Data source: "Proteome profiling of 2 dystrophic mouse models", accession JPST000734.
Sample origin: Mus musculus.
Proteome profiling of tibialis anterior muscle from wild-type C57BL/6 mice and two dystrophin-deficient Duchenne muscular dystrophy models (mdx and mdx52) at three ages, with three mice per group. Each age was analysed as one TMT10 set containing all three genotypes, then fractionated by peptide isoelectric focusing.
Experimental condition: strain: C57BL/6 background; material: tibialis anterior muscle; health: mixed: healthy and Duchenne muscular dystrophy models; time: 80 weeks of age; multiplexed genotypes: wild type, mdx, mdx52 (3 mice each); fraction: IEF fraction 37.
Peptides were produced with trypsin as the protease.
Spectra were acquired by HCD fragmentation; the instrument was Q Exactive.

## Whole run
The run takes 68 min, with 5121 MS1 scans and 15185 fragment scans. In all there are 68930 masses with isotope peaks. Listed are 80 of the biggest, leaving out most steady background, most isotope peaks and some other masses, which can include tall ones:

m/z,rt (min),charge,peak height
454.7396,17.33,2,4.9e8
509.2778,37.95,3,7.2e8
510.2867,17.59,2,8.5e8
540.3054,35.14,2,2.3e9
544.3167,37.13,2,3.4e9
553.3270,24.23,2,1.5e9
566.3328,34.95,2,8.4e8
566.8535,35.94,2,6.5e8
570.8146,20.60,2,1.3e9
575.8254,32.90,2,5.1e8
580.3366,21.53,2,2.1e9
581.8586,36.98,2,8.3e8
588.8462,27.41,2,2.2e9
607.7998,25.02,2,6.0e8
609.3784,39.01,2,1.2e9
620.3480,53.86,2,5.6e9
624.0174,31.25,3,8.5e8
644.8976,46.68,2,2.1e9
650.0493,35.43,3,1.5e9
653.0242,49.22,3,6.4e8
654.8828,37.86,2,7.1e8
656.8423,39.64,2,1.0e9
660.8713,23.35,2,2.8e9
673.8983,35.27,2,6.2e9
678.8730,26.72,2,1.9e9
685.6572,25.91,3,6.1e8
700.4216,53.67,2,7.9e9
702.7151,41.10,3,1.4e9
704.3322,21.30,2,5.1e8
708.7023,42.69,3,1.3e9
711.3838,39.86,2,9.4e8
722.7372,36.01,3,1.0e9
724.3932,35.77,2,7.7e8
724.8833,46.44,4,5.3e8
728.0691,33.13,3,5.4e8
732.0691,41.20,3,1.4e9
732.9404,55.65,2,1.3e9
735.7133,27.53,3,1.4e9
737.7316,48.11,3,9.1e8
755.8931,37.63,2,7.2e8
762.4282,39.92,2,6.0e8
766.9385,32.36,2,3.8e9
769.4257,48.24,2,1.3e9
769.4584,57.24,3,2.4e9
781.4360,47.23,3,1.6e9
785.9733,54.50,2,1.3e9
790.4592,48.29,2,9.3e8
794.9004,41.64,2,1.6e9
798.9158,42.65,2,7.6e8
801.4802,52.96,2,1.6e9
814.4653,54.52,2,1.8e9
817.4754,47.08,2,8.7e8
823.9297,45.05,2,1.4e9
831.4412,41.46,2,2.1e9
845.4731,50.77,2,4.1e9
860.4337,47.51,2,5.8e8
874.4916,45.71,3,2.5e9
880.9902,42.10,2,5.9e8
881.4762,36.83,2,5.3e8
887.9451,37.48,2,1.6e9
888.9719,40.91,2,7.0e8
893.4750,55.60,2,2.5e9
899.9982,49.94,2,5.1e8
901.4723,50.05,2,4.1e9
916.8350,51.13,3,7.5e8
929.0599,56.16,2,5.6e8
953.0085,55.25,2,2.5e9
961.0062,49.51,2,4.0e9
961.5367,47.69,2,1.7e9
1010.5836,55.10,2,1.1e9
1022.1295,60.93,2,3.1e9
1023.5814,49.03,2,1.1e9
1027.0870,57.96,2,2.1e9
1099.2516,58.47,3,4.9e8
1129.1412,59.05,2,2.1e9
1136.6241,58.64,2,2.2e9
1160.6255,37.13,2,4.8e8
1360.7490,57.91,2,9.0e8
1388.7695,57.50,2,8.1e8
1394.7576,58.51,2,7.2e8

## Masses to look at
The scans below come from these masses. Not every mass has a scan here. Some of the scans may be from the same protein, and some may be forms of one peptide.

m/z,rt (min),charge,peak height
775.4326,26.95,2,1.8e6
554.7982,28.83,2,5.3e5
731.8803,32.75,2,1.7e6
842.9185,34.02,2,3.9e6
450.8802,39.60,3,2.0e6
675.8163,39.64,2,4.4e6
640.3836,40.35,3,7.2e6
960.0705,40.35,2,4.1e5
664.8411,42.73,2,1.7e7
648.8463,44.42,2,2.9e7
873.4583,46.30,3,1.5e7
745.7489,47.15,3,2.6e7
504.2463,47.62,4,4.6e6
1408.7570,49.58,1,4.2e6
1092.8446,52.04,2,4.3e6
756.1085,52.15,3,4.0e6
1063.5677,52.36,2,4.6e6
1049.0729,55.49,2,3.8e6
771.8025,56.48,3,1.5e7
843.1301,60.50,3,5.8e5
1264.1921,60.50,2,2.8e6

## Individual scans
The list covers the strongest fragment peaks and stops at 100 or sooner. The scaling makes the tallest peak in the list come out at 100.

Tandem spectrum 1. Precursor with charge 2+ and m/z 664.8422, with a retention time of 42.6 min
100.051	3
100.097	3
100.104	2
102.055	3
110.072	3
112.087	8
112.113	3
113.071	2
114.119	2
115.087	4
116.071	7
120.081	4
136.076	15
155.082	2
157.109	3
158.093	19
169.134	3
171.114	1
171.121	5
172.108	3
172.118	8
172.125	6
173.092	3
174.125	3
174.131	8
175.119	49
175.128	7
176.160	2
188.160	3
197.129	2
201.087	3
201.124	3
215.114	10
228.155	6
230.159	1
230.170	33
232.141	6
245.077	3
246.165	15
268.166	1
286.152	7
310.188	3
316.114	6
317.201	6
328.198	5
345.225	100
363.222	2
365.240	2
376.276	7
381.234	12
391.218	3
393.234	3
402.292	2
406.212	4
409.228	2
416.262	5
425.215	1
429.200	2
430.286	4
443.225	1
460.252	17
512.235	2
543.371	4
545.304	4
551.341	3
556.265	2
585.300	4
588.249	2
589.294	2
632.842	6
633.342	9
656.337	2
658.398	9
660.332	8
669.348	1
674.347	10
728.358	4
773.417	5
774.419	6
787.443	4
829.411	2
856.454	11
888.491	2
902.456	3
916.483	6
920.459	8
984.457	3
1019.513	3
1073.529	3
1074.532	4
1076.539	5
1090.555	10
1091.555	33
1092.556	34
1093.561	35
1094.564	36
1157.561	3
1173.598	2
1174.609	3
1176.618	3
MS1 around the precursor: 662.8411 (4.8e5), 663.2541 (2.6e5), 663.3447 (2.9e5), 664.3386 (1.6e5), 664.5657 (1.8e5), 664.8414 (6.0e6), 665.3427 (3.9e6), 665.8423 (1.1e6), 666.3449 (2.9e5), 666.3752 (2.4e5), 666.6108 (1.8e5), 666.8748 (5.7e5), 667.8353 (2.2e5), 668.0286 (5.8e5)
ID: (+229.16)-YM(+31.99)IAEDLGR (fairly confident, 90%)
Protein: Titin (Ttn, A2ASS6)
Matched peaks: {"y3": 345.23, "y1": 175.12, "cleaved tag": 230.17, "y1-NH3": 158.09, "y4": 460.25, "immonium Y": 136.08, "y2-NH3": 215.11, "y6": 660.33, "immonium R-NH3": 112.09, "int(AED)": 316.11, "y2": 232.14, "y7": 773.42, "y3-NH3": 328.20, "y1-H2O": 157.11, "immonium E": 102.06, "b1": 393.23, "b6": 984.46, "b2": 556.27, "y5": 589.29, "a1": 365.24, "int(IAED)": 429.20, "b3": 669.35, "y4-NH3": 443.23}

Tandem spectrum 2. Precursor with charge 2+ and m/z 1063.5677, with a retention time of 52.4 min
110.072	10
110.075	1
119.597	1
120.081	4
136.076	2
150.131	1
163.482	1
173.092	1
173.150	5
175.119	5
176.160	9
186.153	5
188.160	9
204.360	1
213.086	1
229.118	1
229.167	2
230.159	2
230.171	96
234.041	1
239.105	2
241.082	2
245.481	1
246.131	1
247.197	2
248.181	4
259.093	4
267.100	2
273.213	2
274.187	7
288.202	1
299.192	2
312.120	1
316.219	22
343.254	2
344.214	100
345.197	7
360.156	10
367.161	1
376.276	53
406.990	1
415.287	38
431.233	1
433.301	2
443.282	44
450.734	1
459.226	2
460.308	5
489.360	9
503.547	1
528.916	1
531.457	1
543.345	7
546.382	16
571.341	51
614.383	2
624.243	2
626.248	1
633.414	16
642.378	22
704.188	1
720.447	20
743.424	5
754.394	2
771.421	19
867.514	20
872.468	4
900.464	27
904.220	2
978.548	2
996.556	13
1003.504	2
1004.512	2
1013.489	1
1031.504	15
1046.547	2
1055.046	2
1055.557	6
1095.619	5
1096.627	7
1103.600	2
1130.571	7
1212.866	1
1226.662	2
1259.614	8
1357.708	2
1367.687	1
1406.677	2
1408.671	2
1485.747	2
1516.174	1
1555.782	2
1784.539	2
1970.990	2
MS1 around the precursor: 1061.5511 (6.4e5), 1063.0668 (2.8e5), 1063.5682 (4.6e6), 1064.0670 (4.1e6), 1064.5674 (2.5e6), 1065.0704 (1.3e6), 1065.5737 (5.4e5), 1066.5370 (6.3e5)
ID: (+229.16)-NVQAEEMVEFSSGLK(+229.16) (confident, 99%)
Protein: ATP synthase F(1) complex subunit alpha, mitochondrial (Atp5f1a, Q03265)
Matched peaks: {"b1": 344.21, "cleaved tag": 230.17, "y1": 376.28, "b3": 571.34, "b2": 443.28, "a2": 415.29, "b6": 900.46, "a1": 316.22, "b4": 642.38, "y5": 720.45, "y6": 867.51, "b5": 771.42, "y3": 546.38, "y4": 633.41, "b7": 1031.50, "y7": 996.56, "y2": 489.36, "b9": 1259.61, "a3": 543.35, "y8 13C": 1096.63, "b8": 1130.57, "y8": 1095.62, "a5": 743.42, "int(EE)": 259.09, "immonium F": 120.08, "a6": 872.47, "y9": 1226.66, "a4": 614.38, "y7-H2O": 978.55, "precursor-NH3++": 1055.05, "a7 13C": 1004.51, "y12": 1555.78, "b10": 1406.68, "a7": 1003.50, "int(EE-H2O)": 241.08, "b5-NH3": 754.39, "b7-H2O": 1013.49, "int(VE)": 229.12}

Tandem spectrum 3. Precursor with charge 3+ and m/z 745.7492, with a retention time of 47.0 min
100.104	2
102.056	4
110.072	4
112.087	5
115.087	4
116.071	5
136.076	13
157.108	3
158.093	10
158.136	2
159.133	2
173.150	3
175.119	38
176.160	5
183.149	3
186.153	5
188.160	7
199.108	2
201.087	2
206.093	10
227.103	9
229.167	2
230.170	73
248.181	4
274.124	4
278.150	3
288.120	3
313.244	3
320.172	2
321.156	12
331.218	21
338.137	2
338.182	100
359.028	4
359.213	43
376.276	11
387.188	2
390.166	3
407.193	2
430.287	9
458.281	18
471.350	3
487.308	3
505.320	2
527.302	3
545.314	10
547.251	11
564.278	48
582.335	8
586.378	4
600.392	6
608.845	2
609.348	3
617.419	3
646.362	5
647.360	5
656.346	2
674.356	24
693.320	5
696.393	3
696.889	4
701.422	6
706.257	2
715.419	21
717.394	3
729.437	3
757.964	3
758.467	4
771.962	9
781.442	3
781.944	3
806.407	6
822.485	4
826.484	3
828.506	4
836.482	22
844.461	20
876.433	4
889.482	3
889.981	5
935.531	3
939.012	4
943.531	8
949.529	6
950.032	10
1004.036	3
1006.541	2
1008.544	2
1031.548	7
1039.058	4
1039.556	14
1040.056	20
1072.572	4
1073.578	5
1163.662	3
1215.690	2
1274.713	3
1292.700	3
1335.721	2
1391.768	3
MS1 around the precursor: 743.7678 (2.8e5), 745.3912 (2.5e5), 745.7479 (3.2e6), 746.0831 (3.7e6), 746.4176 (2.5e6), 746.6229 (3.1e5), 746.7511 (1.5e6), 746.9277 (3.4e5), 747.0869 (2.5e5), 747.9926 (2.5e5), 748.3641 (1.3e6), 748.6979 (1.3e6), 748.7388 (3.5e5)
ID: (+229.16)-EVSEAVVEK(+229.16)LEPEYR (confident, 99%)
Protein: Basement membrane-specific heparan sulfate proteoglycan core protein (Hspg2, Q05793)
Matched peaks: {"y2": 338.18, "cleaved tag": 230.17, "y4": 564.28, "b1": 359.21, "y1": 175.12, "b4": 674.36, "b11++": 836.48, "a1": 331.22, "b9++": 715.42, "b6": 844.46, "b2": 458.28, "immonium Y": 136.08, "y2-NH3": 321.16, "y4-NH3": 547.25, "b13++ 13C": 950.03, "y1-NH3": 158.09, "b3": 545.31, "int(EP)": 227.10, "b10++": 771.96, "a2": 430.29, "b7": 943.53, "y7++": 582.34, "int(EK(+229.16)L)": 600.39, "b13++": 949.53, "y6": 806.41, "y5": 693.32, "a4": 646.36, "y13++ 13C": 889.98, "immonium R-NH3": 112.09, "b8 13C": 1073.58, "b8": 1072.57, "immonium E": 102.06, "y9++ 13C": 696.89, "y14++": 939.01, "int(VEK(+229.16))": 586.38, "int(K(+229.16)L)": 471.35, "int(EK(+229.16)LE)": 729.44, "int(EK(+229.16))": 487.31, "int(SEA)": 288.12, "y9++": 696.39, "b3-H2O": 527.30, "y13++": 889.48, "y11++ 13C": 781.94, "int(PEY)": 390.17, "y7": 1163.66, "y8": 1292.70, "y11++": 781.44, "y9": 1391.77, "y1-H2O": 157.11, "b4-H2O": 656.35, "int(EA)": 201.09, "y2-H2O": 320.17, "int(EP-CO)": 199.11, "int(VSEA)": 387.19}

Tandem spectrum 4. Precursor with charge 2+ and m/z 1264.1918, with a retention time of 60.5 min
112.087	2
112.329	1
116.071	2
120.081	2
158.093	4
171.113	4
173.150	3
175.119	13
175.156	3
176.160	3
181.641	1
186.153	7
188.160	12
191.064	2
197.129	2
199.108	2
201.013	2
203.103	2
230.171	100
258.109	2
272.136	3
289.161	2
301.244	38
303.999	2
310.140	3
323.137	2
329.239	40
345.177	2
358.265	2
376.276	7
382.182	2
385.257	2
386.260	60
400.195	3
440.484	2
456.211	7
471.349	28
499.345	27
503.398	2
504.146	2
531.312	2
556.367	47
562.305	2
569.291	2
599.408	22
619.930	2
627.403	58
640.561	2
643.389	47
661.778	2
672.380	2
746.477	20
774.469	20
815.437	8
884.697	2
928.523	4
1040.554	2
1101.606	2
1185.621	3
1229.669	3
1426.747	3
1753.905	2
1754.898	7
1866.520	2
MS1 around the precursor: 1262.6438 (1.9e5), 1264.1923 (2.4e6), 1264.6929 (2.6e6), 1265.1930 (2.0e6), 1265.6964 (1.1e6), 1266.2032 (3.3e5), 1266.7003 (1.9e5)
ID: (+229.16)-VGIGAFPTEQINE(+14.02)IGDLLQNR (fairly confident, 85%)
Protein: Adenylosuccinate synthetase isozyme 1 (Adss1, P28650)
Matched peaks: {"cleaved tag": 230.17, "b2": 386.26, "b5": 627.40, "y5": 643.39, "b4": 556.37, "b1": 329.24, "a1": 301.24, "a3": 471.35, "b3": 499.35, "a5": 599.41, "b6": 774.47, "a6": 746.48, "y1": 175.12, "y7": 815.44, "int(PTEQ)": 456.21, "y8": 928.52, "y1-NH3": 158.09, "int(GI)": 171.11, "y10": 1185.62, "b10": 1229.67, "y2-NH3": 272.14, "y3-NH3": 400.20, "immonium F": 120.08, "immonium R-NH3": 112.09, "int(EQ)": 258.11, "y15": 1753.91, "b9": 1101.61, "int(PTEQI)": 569.29, "y2": 289.16, "a2": 358.27, "int(PT)": 199.11}

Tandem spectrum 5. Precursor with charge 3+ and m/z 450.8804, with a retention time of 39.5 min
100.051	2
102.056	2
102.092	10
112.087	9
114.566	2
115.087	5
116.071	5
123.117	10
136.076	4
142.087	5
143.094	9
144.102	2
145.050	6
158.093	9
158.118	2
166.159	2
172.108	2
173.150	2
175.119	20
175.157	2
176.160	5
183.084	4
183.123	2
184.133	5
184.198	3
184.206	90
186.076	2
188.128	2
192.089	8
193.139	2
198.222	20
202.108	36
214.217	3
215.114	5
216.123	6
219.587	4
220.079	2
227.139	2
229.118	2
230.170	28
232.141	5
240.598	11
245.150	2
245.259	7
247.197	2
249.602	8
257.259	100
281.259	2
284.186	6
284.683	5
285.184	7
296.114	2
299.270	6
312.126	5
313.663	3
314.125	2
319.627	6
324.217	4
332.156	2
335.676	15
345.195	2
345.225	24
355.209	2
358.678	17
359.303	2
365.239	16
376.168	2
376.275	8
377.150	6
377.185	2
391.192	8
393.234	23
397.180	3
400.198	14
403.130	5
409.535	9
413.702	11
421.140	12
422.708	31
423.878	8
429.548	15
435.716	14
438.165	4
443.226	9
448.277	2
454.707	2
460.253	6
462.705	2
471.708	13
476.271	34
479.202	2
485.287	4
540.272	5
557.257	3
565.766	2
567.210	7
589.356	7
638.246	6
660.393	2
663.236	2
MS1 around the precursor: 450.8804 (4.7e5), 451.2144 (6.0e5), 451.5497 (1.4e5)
Compared with scan 1, this peptide measures about 21.95 Da heavier. Shared peaks include that scan's b1, y1, y2 and y3.
ID: (+229.16)-YM(+15.99)IAEDLGR with a calcium ion in place of two protons (+37.947 Da) (unlocalised) (fairly confident, 90%)
Protein: Titin (Ttn, A2ASS6)
Matched peaks: {"b2-CH4SO": 476.27, "cleaved tag": 230.17, "y3": 345.23, "b1": 393.23, "y1": 175.12, "a1": 365.24, "precursor-CH4SO+++": 429.55, "y4-H2O++": 240.60, "immonium R-NH3": 112.09, "y1-NH3": 158.09, "y4++": 249.60, "b3-CH4SO": 589.36, "b2": 540.27, "y2-NH3": 215.11, "y2": 232.14, "immonium Y": 136.08, "y7-H2O++": 397.18, "immonium E": 102.06, "y5++": 314.13, "b4-CH4SO": 660.39}

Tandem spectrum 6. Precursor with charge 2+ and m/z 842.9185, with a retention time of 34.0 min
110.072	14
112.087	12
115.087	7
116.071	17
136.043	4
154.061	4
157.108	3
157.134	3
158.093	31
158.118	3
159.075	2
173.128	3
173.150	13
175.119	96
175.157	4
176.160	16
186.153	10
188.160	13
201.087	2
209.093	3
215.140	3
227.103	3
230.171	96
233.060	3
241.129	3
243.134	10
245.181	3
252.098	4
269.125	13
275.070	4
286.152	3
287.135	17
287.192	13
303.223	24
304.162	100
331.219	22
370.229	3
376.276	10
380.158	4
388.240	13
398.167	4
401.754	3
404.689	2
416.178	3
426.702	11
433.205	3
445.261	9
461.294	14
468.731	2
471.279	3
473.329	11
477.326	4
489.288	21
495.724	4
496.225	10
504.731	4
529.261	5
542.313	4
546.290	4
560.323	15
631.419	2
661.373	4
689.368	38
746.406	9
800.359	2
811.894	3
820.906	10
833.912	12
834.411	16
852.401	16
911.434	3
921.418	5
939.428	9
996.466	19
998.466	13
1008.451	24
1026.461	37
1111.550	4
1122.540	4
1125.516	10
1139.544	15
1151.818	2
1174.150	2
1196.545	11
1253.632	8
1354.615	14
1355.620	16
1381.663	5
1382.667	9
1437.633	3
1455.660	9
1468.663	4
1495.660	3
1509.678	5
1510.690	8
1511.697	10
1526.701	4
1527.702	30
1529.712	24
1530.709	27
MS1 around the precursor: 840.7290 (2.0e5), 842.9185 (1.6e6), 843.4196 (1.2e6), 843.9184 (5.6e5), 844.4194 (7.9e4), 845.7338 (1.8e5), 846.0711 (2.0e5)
ID: (+229.16)-TGTAEM(+31.99)SSILEER (fairly confident, 90%)
Protein: ATP synthase F(1) complex subunit alpha, mitochondrial (Atp5f1a, Q03265)
Matched peaks: {"y2": 304.16, "cleaved tag": 230.17, "y1": 175.12, "b5": 689.37, "b8": 1026.46, "y1-NH3": 158.09, "b8-H2O": 1008.45, "a1": 303.22, "b1": 331.22, "b3": 489.29, "y8": 996.47, "y2-NH3": 287.14, "precursor-NH3++": 834.41, "b6": 852.40, "y12 13C": 1355.62, "b9": 1139.54, "b4": 560.32, "y12": 1354.62, "a3": 461.29, "a8": 998.47, "b2": 388.24, "immonium R-NH3": 112.09, "precursor-H2O++": 833.91, "y10": 1196.55, "int(LE)": 243.13, "y9": 1125.52, "b7": 939.43, "y6": 746.41, "y4-NH3": 529.26, "b7-H2O": 921.42, "b11": 1381.66, "a9": 1111.55, "y4": 546.29, "a5": 661.37, "b4-H2O": 542.31, "b3-H2O": 471.28, "y3": 433.21, "b2-H2O": 370.23, "y2-H2O": 286.15, "a7": 911.43, "y1-H2O": 157.11, "int(LE-CO)": 215.14, "y3-NH3": 416.18, "int(AE)": 201.09, "int(GT)": 159.08}

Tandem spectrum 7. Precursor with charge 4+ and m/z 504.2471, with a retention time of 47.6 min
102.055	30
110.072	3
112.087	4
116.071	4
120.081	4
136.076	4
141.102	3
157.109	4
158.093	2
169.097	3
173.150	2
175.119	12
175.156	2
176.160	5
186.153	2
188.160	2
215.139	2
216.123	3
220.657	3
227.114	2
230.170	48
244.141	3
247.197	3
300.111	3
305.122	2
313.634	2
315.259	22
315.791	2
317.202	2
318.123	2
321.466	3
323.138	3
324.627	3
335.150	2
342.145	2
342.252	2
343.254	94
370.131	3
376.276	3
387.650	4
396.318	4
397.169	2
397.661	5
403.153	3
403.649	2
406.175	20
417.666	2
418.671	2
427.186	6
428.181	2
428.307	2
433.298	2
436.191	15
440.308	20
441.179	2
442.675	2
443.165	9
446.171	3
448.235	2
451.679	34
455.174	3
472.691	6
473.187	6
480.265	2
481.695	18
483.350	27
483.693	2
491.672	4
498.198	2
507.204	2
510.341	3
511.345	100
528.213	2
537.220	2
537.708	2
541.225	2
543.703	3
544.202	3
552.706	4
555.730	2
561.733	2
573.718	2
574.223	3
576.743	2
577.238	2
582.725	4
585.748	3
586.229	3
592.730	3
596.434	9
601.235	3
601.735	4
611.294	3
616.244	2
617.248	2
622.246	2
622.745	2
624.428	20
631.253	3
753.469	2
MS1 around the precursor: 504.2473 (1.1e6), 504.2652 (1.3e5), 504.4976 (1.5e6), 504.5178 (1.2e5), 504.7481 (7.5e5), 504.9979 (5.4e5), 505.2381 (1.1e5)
ID: no peptide assigned

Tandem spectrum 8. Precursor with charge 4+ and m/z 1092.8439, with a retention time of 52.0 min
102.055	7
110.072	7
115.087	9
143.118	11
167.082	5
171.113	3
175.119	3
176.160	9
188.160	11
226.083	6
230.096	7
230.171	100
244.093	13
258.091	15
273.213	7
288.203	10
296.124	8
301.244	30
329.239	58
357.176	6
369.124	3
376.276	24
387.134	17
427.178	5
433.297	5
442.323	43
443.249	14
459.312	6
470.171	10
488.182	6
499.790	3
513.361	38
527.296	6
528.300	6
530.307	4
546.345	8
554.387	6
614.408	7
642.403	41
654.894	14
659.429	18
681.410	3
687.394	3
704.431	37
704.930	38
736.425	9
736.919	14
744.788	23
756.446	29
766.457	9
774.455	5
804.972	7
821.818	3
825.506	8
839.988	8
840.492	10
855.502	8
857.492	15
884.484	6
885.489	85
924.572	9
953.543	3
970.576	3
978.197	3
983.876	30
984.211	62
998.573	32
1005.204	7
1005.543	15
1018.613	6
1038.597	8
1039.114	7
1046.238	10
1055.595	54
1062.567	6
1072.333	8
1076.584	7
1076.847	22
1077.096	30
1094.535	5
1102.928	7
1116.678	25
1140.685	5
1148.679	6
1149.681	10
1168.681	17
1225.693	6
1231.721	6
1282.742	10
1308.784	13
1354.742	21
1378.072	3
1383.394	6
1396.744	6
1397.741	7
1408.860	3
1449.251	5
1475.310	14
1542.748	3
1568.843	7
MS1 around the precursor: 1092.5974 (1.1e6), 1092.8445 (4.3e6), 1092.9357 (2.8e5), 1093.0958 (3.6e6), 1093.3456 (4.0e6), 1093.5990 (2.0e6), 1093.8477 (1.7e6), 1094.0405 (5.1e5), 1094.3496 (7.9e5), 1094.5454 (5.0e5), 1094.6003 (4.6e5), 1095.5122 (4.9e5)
ID: (+229.16)-VLAENEIGIGEPC(+57.02)ETTEPVK(+229.16)AAEVPAPIRDLSM(+15.99)K(+229.16) picked at isotope +1 (leaning, 80%)
Protein: Titin (Ttn, A2ASS6), if the peptide is right
Matched peaks: {"cleaved tag": 230.17, "b6": 885.49, "b1": 329.24, "b8": 1055.60, "b2": 442.32, "b4": 642.40, "b3": 513.36, "y11-CH4SO++ 13C": 704.93, "y11-CH4SO++": 704.43, "b7": 998.57, "a1": 301.24, "b5": 756.45, "y17-CH4SO++": 1116.68, "y1": 376.28, "b11": 1354.74, "y4-CH4SO": 659.43, "b9": 1168.68, "int(EPC(+57.02))": 387.13, "y23+++ 13C": 1005.54, "a6": 857.49, "y10-CH4SO": 1308.78, "y11++": 736.43, "int(PVK(+229.16)AAE)": 825.51, "y3-CH4SO": 546.35, "a4": 614.41, "immonium E": 102.06, "y23+++": 1005.20, "int(PVK(+229.16))": 554.39, "int(PC(+57.02)ET)": 488.18, "y17++": 1148.68, "y2-CH4SO": 459.31, "int(NEI)": 357.18, "b10": 1225.69, "y5-CH4SO": 774.46, "a9": 1140.69, "a7": 970.58, "int(EPC(+57.02)-H2O)": 369.12}

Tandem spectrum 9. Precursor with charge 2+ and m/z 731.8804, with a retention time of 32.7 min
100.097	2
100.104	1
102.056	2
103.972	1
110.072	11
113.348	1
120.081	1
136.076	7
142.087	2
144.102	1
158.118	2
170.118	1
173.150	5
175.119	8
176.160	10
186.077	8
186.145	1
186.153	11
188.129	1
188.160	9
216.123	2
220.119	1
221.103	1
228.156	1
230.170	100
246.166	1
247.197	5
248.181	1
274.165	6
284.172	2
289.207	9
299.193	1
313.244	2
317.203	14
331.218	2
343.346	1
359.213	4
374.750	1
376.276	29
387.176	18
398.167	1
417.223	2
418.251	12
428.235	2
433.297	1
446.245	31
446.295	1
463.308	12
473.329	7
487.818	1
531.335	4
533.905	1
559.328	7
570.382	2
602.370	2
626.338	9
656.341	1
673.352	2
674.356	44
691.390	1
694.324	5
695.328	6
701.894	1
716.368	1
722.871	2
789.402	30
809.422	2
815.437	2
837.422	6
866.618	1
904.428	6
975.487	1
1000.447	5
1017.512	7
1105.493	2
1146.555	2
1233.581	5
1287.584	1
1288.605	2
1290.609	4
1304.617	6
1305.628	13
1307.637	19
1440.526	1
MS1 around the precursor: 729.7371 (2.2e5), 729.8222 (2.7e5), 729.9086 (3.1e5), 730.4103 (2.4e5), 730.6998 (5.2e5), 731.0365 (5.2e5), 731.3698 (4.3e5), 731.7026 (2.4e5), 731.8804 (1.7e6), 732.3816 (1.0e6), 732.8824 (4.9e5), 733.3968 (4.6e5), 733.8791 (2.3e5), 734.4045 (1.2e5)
ID: (+229.16)-SELDYM(+31.99)SK(+229.16) (fairly confident, 90%)
Protein: Titin (Ttn, A2ASS6)
Matched peaks: {"cleaved tag": 230.17, "b4": 674.36, "b2": 446.25, "y4": 789.40, "y1": 376.28, "b1": 317.20, "y2": 463.31, "a2": 418.25, "y3": 626.34, "a1": 289.21, "immonium Y": 136.08, "b3": 559.33, "y6": 1017.51, "y5": 904.43, "b5": 837.42, "b6": 1000.45, "a3": 531.34, "b2-H2O": 428.24, "y7": 1146.56, "precursor-H2O++": 722.87, "immonium E": 102.06, "a5": 809.42, "b4-H2O": 656.34}

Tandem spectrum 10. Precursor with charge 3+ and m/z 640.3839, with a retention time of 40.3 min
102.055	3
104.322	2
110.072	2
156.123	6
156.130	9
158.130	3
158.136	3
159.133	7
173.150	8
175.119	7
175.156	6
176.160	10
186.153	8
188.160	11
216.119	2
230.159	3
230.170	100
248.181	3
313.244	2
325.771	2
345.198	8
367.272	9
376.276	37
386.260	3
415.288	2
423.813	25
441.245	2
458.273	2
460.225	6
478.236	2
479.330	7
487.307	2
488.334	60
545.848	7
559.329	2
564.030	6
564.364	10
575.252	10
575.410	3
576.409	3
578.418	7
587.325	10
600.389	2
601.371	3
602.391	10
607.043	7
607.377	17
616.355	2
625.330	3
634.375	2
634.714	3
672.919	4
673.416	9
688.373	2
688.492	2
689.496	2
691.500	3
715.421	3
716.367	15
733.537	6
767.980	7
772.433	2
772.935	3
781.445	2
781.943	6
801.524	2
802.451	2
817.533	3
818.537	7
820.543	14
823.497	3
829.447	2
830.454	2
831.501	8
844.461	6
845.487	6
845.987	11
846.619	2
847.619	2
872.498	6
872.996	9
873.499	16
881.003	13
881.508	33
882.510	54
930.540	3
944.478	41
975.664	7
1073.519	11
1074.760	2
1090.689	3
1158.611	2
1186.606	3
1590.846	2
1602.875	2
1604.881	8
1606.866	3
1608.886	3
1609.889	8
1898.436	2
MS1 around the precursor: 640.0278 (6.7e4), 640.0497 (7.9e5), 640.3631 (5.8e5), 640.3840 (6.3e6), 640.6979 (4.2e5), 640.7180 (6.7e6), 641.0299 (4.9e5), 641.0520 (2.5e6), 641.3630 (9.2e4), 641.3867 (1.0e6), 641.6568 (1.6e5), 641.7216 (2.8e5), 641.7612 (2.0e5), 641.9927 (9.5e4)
ID: (+229.16)-EK(+100.02)ELDELK(+229.16)K(+229.16) (fairly confident, 90%)
Protein: Sodium/potassium-transporting ATPase subunit alpha-2 (Atp1a2, Q6PIE5)
Matched peaks: {"cleaved tag": 230.17, "y4++": 488.33, "b5": 944.48, "y1": 376.28, "y3++": 423.81, "b3": 716.37, "b6": 1073.52, "y6++": 602.39, "b2": 587.33, "y2++": 367.27, "y4-H2O++": 479.33, "y5++": 545.85, "y4": 975.66, "y2": 733.54, "immonium E": 102.06, "b8++ 13C": 772.94, "y5": 1090.69, "b7": 1186.61, "int(DELK(+229.16))": 715.42, "precursor-H2O+++ 13C": 634.71, "b8++": 772.43, "int(ELK(+229.16))": 600.39, "a7": 1158.61, "a3": 688.37, "precursor-H2O+++": 634.38, "b4": 829.45, "a2": 559.33, "y3 13C": 847.62, "y3": 846.62}

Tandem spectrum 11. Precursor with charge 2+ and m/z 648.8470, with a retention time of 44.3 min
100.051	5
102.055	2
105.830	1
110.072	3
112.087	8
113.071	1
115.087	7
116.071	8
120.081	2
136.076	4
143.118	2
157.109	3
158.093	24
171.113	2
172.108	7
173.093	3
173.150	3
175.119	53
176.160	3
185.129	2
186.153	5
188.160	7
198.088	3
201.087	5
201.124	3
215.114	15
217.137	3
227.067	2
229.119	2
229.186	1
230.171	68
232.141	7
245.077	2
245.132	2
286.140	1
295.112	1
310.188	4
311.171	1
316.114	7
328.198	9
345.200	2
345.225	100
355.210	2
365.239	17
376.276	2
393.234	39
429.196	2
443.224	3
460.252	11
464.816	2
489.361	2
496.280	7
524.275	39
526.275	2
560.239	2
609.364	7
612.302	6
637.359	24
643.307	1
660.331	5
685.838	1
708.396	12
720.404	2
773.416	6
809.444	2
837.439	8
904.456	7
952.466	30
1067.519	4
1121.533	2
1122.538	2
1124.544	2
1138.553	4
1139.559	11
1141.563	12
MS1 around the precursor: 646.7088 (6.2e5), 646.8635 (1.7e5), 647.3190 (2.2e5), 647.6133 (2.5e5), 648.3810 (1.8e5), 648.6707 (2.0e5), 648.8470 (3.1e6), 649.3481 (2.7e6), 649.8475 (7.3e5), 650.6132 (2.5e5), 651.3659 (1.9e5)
Against scan 1, this peptide measures about 31.99 Da lighter. Shared peaks include scan 1's b1, y1, y2, y3, y4, y6 and y7. Moved by the same mass: scan 1's b2 to 524.28, b3 to 637.36, b6 to 952.47.
ID: (+229.16)-YMIAEDLGR (confident, 99%)
Protein: Titin (Ttn, A2ASS6)
Matched peaks: {"y3": 345.23, "cleaved tag": 230.17, "y1": 175.12, "b2": 524.28, "b1": 393.23, "b6": 952.47, "b3": 637.36, "y1-NH3": 158.09, "a1": 365.24, "y2-NH3": 215.11, "b4": 708.40, "y4": 460.25, "y3-NH3": 328.20, "immonium R-NH3": 112.09, "b5": 837.44, "int(AED)": 316.11, "y8": 904.46, "a2": 496.28, "a3": 609.36, "y2": 232.14, "y7": 773.42, "y6": 660.33, "int(AE)": 201.09, "immonium Y": 136.08, "y1-H2O": 157.11, "int(AE-CO)": 173.09, "int(DL-CO)": 201.12, "y4-NH3": 443.22, "int(MI-CO)": 217.14, "int(IAED)": 429.20, "immonium E": 102.06, "int(ED)": 245.08, "int(IA)": 185.13, "int(ED-H2O)": 227.07, "int(LG)": 171.11, "int(MI)": 245.13, "int(LG-CO)": 143.12, "a5": 809.44, "int(DL)": 229.12, "y6-NH3": 643.31, "int(DLG)": 286.14}

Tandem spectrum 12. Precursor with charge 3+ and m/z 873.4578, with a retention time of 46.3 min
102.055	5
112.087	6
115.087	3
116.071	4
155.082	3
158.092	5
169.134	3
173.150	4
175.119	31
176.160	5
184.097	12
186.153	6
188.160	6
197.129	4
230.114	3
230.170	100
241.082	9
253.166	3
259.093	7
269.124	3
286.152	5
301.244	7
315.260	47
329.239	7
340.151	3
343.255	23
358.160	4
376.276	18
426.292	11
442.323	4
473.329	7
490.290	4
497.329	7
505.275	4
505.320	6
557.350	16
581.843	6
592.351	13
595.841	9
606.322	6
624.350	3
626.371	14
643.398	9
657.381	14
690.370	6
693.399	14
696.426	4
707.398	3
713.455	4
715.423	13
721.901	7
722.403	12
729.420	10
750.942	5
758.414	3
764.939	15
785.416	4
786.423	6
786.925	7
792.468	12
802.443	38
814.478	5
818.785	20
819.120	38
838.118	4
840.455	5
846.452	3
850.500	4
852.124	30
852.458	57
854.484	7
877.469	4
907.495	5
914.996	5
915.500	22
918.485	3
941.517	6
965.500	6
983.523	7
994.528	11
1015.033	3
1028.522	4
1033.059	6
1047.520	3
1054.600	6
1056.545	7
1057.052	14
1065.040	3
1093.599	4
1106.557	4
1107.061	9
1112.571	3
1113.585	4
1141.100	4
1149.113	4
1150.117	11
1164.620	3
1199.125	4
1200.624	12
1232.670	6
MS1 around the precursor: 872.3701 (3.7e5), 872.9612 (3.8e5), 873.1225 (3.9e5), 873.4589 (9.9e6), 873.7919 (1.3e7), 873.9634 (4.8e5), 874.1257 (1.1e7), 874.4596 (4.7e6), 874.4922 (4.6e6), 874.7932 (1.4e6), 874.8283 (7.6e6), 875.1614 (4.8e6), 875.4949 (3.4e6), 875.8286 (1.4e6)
ID: (+229.16)-IM(+15.99)AEK(+100.02)EEEELLRPVTTTQR (fairly confident, 90%)
Protein: Titin (Ttn, A2ASS6)
Matched peaks: {"cleaved tag": 230.17, "precursor-CH4SO+++ 13C": 852.46, "a1": 315.26, "y7": 802.44, "y1": 175.12, "precursor-CH4SO+++": 852.12, "b1": 343.26, "b4-CH4SO": 626.37, "y11++": 657.38, "y12++ 13C": 722.40, "b2-CH4SO": 426.29, "y12++": 721.90, "b5-CH4SO": 854.48, "b6-CH4SO": 983.52, "y13++ 13C": 786.93, "b3-CH4SO": 497.33, "immonium R-NH3": 112.09, "y13++": 786.42, "y8-NH3": 941.52, "y9-NH3": 1054.60, "b4": 690.37, "y5": 606.32, "y2-NH3": 286.15, "y1-NH3": 158.09, "immonium E": 102.06, "y7-NH3": 785.42, "b2": 490.29, "y4": 505.28, "b5": 918.49, "b7-CH4SO": 1112.57, "y17++": 1065.04, "b6": 1047.52}

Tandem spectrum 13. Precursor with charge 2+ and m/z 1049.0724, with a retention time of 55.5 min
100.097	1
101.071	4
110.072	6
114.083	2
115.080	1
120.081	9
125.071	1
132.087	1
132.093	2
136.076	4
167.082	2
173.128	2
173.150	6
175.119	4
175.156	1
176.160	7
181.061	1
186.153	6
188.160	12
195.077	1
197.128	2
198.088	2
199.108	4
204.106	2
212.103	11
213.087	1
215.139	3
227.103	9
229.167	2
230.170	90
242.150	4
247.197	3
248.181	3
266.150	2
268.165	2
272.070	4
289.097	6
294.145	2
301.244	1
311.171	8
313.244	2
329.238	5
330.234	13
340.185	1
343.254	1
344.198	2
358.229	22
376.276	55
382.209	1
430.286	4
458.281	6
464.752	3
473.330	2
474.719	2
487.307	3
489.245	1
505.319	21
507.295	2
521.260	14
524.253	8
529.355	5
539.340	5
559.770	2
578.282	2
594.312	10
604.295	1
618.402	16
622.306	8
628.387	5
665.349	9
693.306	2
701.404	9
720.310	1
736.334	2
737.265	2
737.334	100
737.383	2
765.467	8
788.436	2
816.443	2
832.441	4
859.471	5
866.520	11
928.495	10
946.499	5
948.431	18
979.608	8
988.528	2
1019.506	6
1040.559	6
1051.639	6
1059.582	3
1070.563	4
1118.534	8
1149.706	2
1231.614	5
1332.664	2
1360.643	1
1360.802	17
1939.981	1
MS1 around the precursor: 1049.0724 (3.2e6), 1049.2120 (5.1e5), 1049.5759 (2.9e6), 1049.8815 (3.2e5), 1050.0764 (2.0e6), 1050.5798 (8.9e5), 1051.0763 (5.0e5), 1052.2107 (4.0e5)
ID: (+229.16)-QM(+31.99)TDPNVALTFLEK(+229.16) (fairly confident, 90%)
Protein: 26S proteasome non-ATPase regulatory subunit 13 (Psmd13, Q9WVJ2)
Matched peaks: {"b4": 737.33, "cleaved tag": 230.17, "y1": 376.28, "b1": 358.23, "y2": 505.32, "b6": 948.43, "y10": 1360.80, "y3": 618.40, "b2": 521.26, "a1": 330.23, "y5": 866.52, "int(PN)": 212.10, "a3": 594.31, "immonium F": 120.08, "y4": 765.47, "b8": 1118.53, "int(PNV)": 311.17, "y6": 979.61, "b3": 622.31, "precursor-NH3++": 1040.56, "b9": 1231.61, "immonium Q": 101.07, "y2-H2O": 487.31, "int(LT)": 215.14, "int(LT-H2O)": 197.13, "y8": 1149.71, "b10": 1332.66, "int(PNVA)": 382.21, "b4-NH3": 720.31, "b3-H2O": 604.30, "int(DP)": 213.09}

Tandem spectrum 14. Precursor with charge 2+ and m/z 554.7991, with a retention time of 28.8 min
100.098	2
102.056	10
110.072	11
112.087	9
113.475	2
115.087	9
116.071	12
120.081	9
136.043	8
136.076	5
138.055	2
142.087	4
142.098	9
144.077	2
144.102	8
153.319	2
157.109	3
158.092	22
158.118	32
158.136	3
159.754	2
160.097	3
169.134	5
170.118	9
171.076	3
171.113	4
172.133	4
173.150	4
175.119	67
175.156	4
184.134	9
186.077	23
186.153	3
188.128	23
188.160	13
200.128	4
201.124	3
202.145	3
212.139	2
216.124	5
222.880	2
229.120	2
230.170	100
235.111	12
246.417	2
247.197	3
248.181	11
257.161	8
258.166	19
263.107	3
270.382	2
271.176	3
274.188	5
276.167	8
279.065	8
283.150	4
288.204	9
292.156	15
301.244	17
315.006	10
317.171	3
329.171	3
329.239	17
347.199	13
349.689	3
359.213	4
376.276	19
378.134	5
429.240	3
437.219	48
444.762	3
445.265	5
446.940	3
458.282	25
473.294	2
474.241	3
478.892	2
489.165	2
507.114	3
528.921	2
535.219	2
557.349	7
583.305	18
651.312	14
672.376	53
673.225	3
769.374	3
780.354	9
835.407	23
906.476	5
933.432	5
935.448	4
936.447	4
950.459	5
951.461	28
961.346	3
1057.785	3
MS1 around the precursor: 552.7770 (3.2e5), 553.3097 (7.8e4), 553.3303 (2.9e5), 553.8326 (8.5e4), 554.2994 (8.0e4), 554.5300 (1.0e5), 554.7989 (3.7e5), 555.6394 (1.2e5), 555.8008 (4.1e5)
ID: (+229.16)-VEVDM(+31.99)VR (fairly confident, 90%)
Protein: GPI-anchor transamidase component PIGS (Pigs, Q6PD26)
Matched peaks: {"cleaved tag": 230.17, "y1": 175.12, "b4": 672.38, "y3": 437.22, "b2": 458.28, "b5": 835.41, "y1-NH3": 158.09, "a1": 301.24, "b1": 329.24, "y5": 651.31, "immonium E": 102.06, "immonium R-NH3": 112.09, "y6": 780.35, "y2-NH3": 257.16, "b3": 557.35, "int(VDM(+31.99))": 378.13, "y2": 274.19, "y1-H2O": 157.11, "y4-NH3": 535.22}

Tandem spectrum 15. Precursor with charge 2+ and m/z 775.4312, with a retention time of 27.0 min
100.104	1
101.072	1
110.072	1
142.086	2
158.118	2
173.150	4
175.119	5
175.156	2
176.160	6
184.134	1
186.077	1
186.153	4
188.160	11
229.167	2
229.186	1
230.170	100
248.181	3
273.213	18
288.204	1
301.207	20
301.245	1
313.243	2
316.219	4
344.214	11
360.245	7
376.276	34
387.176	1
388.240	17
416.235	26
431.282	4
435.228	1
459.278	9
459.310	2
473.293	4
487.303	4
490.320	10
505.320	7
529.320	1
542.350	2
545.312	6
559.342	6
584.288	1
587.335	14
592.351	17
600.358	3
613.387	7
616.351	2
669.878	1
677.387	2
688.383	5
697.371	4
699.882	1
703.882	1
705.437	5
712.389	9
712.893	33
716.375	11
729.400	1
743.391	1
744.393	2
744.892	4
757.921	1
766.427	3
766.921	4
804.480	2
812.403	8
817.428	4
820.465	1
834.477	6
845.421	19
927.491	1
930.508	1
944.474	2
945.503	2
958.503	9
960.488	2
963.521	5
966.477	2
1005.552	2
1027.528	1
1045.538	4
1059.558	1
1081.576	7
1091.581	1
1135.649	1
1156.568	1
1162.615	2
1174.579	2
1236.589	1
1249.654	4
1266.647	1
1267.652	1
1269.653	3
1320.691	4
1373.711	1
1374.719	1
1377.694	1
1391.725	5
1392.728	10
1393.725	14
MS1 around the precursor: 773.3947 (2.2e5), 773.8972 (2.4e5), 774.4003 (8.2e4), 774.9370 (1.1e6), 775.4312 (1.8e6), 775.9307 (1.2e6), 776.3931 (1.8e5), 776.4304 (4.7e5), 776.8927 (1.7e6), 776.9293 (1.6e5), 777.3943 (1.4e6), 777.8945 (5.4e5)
ID: (+229.16)-ASAQEEISQ(+0.98)K(+229.16) (confident, 99%)
Protein: Titin (Ttn, A2ASS6)
Matched peaks: {"cleaved tag": 230.17, "y1": 376.28, "b1": 301.21, "b6": 845.42, "a1": 273.21, "b2": 388.24, "y3": 592.35, "b4": 587.34, "b5": 716.38, "b3": 459.28, "b7": 958.50, "y2": 505.32, "a2": 360.25, "a4": 559.34, "y5": 834.48, "y4": 705.44, "y6": 963.52, "a5": 688.38, "y9": 1249.65, "a3": 431.28, "precursor-NH3++": 766.92, "a6": 817.43, "b8": 1045.54, "precursor-H2O++": 766.43, "b9": 1174.58, "y6-H2O": 945.50, "y8": 1162.62, "b8-H2O": 1027.53, "a7": 930.51, "b9-H2O": 1156.57, "immonium Q": 101.07, "y7": 1091.58}

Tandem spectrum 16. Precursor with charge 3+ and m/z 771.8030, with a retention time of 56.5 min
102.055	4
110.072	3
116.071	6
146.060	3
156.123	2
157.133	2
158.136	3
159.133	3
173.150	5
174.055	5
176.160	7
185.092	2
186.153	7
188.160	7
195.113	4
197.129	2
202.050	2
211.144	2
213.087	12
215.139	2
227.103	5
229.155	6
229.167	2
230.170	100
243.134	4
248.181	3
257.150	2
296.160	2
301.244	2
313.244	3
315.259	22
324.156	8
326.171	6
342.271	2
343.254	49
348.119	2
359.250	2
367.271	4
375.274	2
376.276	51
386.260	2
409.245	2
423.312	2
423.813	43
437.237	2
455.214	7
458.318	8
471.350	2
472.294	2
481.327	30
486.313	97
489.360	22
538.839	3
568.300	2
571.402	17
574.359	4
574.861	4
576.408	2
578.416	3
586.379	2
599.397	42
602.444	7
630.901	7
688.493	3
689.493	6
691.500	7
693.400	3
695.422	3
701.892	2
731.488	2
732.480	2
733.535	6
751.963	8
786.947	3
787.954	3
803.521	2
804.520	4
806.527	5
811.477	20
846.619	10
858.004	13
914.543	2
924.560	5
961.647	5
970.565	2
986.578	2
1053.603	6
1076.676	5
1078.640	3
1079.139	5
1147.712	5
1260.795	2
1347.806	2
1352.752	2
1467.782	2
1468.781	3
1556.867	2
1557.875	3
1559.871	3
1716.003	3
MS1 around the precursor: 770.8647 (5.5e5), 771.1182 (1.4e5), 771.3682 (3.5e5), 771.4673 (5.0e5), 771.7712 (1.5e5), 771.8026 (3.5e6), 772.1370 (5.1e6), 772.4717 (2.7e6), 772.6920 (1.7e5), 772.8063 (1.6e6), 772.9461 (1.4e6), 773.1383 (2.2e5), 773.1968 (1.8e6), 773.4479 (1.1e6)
ID: (+229.16)-LE(+14.02)IPDLELADDLK(+229.16)K(+229.16) (fairly confident, 90%)
Protein: Titin (Ttn, A2ASS6)
Matched peaks: {"cleaved tag": 230.17, "b2": 486.31, "y1": 376.28, "b1": 343.25, "y3++": 423.81, "b3": 599.40, "y4++": 481.33, "a1": 315.26, "b5": 811.48, "a3": 571.40, "y11++": 858.00, "int(PD)": 213.09, "y3": 846.62, "a2": 458.32, "y9++": 751.96, "int(PDLE)": 455.21, "y7++": 630.90, "int(IPD)": 326.17, "y2": 733.54, "int(E(+14.02)I-CO)": 229.16, "b7": 1053.60, "y4": 961.65, "b6": 924.56, "y6": 1147.71, "y5": 1076.68, "y6++ 13C": 574.86, "immonium E": 102.06, "y6++": 574.36, "int(LE)": 243.13, "y2++": 367.27, "y5++": 538.84, "b11 13C": 1468.78, "y8++": 695.42, "int(LK(+229.16))": 471.35, "int(E(+14.02)I)": 257.15, "y12++": 914.54, "y7": 1260.80, "int(IP)": 211.14, "int(PD-CO)": 185.09, "b11": 1467.78, "int(LE-CO)": 215.14, "b10": 1352.75, "int(PDLEL)": 568.30, "y1-NH3": 359.25, "int(DLK(+229.16))": 586.38}

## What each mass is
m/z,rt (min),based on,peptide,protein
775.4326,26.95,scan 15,(+229.16)-ASAQEEISQ(+0.98)K(+229.16),Ttn
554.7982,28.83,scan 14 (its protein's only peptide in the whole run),(+229.16)-VEVDM(+31.99)VR,Pigs (rests on one peptide)
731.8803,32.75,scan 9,(+229.16)-SELDYM(+31.99)SK(+229.16),Ttn
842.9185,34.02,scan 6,(+229.16)-TGTAEM(+31.99)SSILEER,Atp5f1a
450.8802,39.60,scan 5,(+229.16)-YM(+15.99)IAEDLGR with a calcium ion in place of two protons (+37.947 Da) (unlocalised),Ttn
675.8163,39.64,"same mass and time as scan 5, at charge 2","(+229.16)-YM(+15.99)IAEDLGR plus a calcium ion in place of two protons (+37.947 Da), site not determined",Ttn
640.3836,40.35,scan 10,(+229.16)-EK(+100.02)ELDELK(+229.16)K(+229.16),Atp1a2
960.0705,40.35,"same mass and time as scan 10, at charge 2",(+229.16)-EK(+100.02)ELDELK(+229.16)K(+229.16),Atp1a2
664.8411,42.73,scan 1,(+229.16)-YM(+31.99)IAEDLGR,Ttn
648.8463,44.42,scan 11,(+229.16)-YMIAEDLGR,Ttn
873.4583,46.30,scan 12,(+229.16)-IM(+15.99)AEK(+100.02)EEEELLRPVTTTQR,Ttn
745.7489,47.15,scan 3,(+229.16)-EVSEAVVEK(+229.16)LEPEYR,Hspg2
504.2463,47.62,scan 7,unlabelled,-
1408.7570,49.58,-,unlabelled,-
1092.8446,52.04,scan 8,(+229.16)-VLAENEIGIGEPC(+57.02)ETTEPVK(+229.16)AAEVPAPIRDLSM(+15.99)K(+229.16) picked at isotope +1 (uncertain),"Ttn, if the peptide is right"
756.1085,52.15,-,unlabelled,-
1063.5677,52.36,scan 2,(+229.16)-NVQAEEMVEFSSGLK(+229.16),Atp5f1a
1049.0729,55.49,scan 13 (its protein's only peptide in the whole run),(+229.16)-QM(+31.99)TDPNVALTFLEK(+229.16),Psmd13 (rests on one peptide)
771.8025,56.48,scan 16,(+229.16)-LE(+14.02)IPDLELADDLK(+229.16)K(+229.16),Ttn
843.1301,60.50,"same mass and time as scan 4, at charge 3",(+229.16)-VGIGAFPTEQINE(+14.02)IGDLLQNR,Adss1
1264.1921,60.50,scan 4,(+229.16)-VGIGAFPTEQINE(+14.02)IGDLLQNR,Adss1

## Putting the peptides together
- Scans 1, 5, 9, 11, 12, 15 and 16: 5 peptides of Titin (Ttn, A2ASS6). These scans cover residues 31230-31243, 33040-33048, 33985-34003, 34009-34016 and 34755-34764 of its 35213 residues. Scan 8 may belong here too.
- Scans 2 and 6: 2 peptides of ATP synthase F(1) complex subunit alpha, mitochondrial (Atp5f1a, Q03265). These scans cover residues 46-58 and 89-103 of its 553 residues.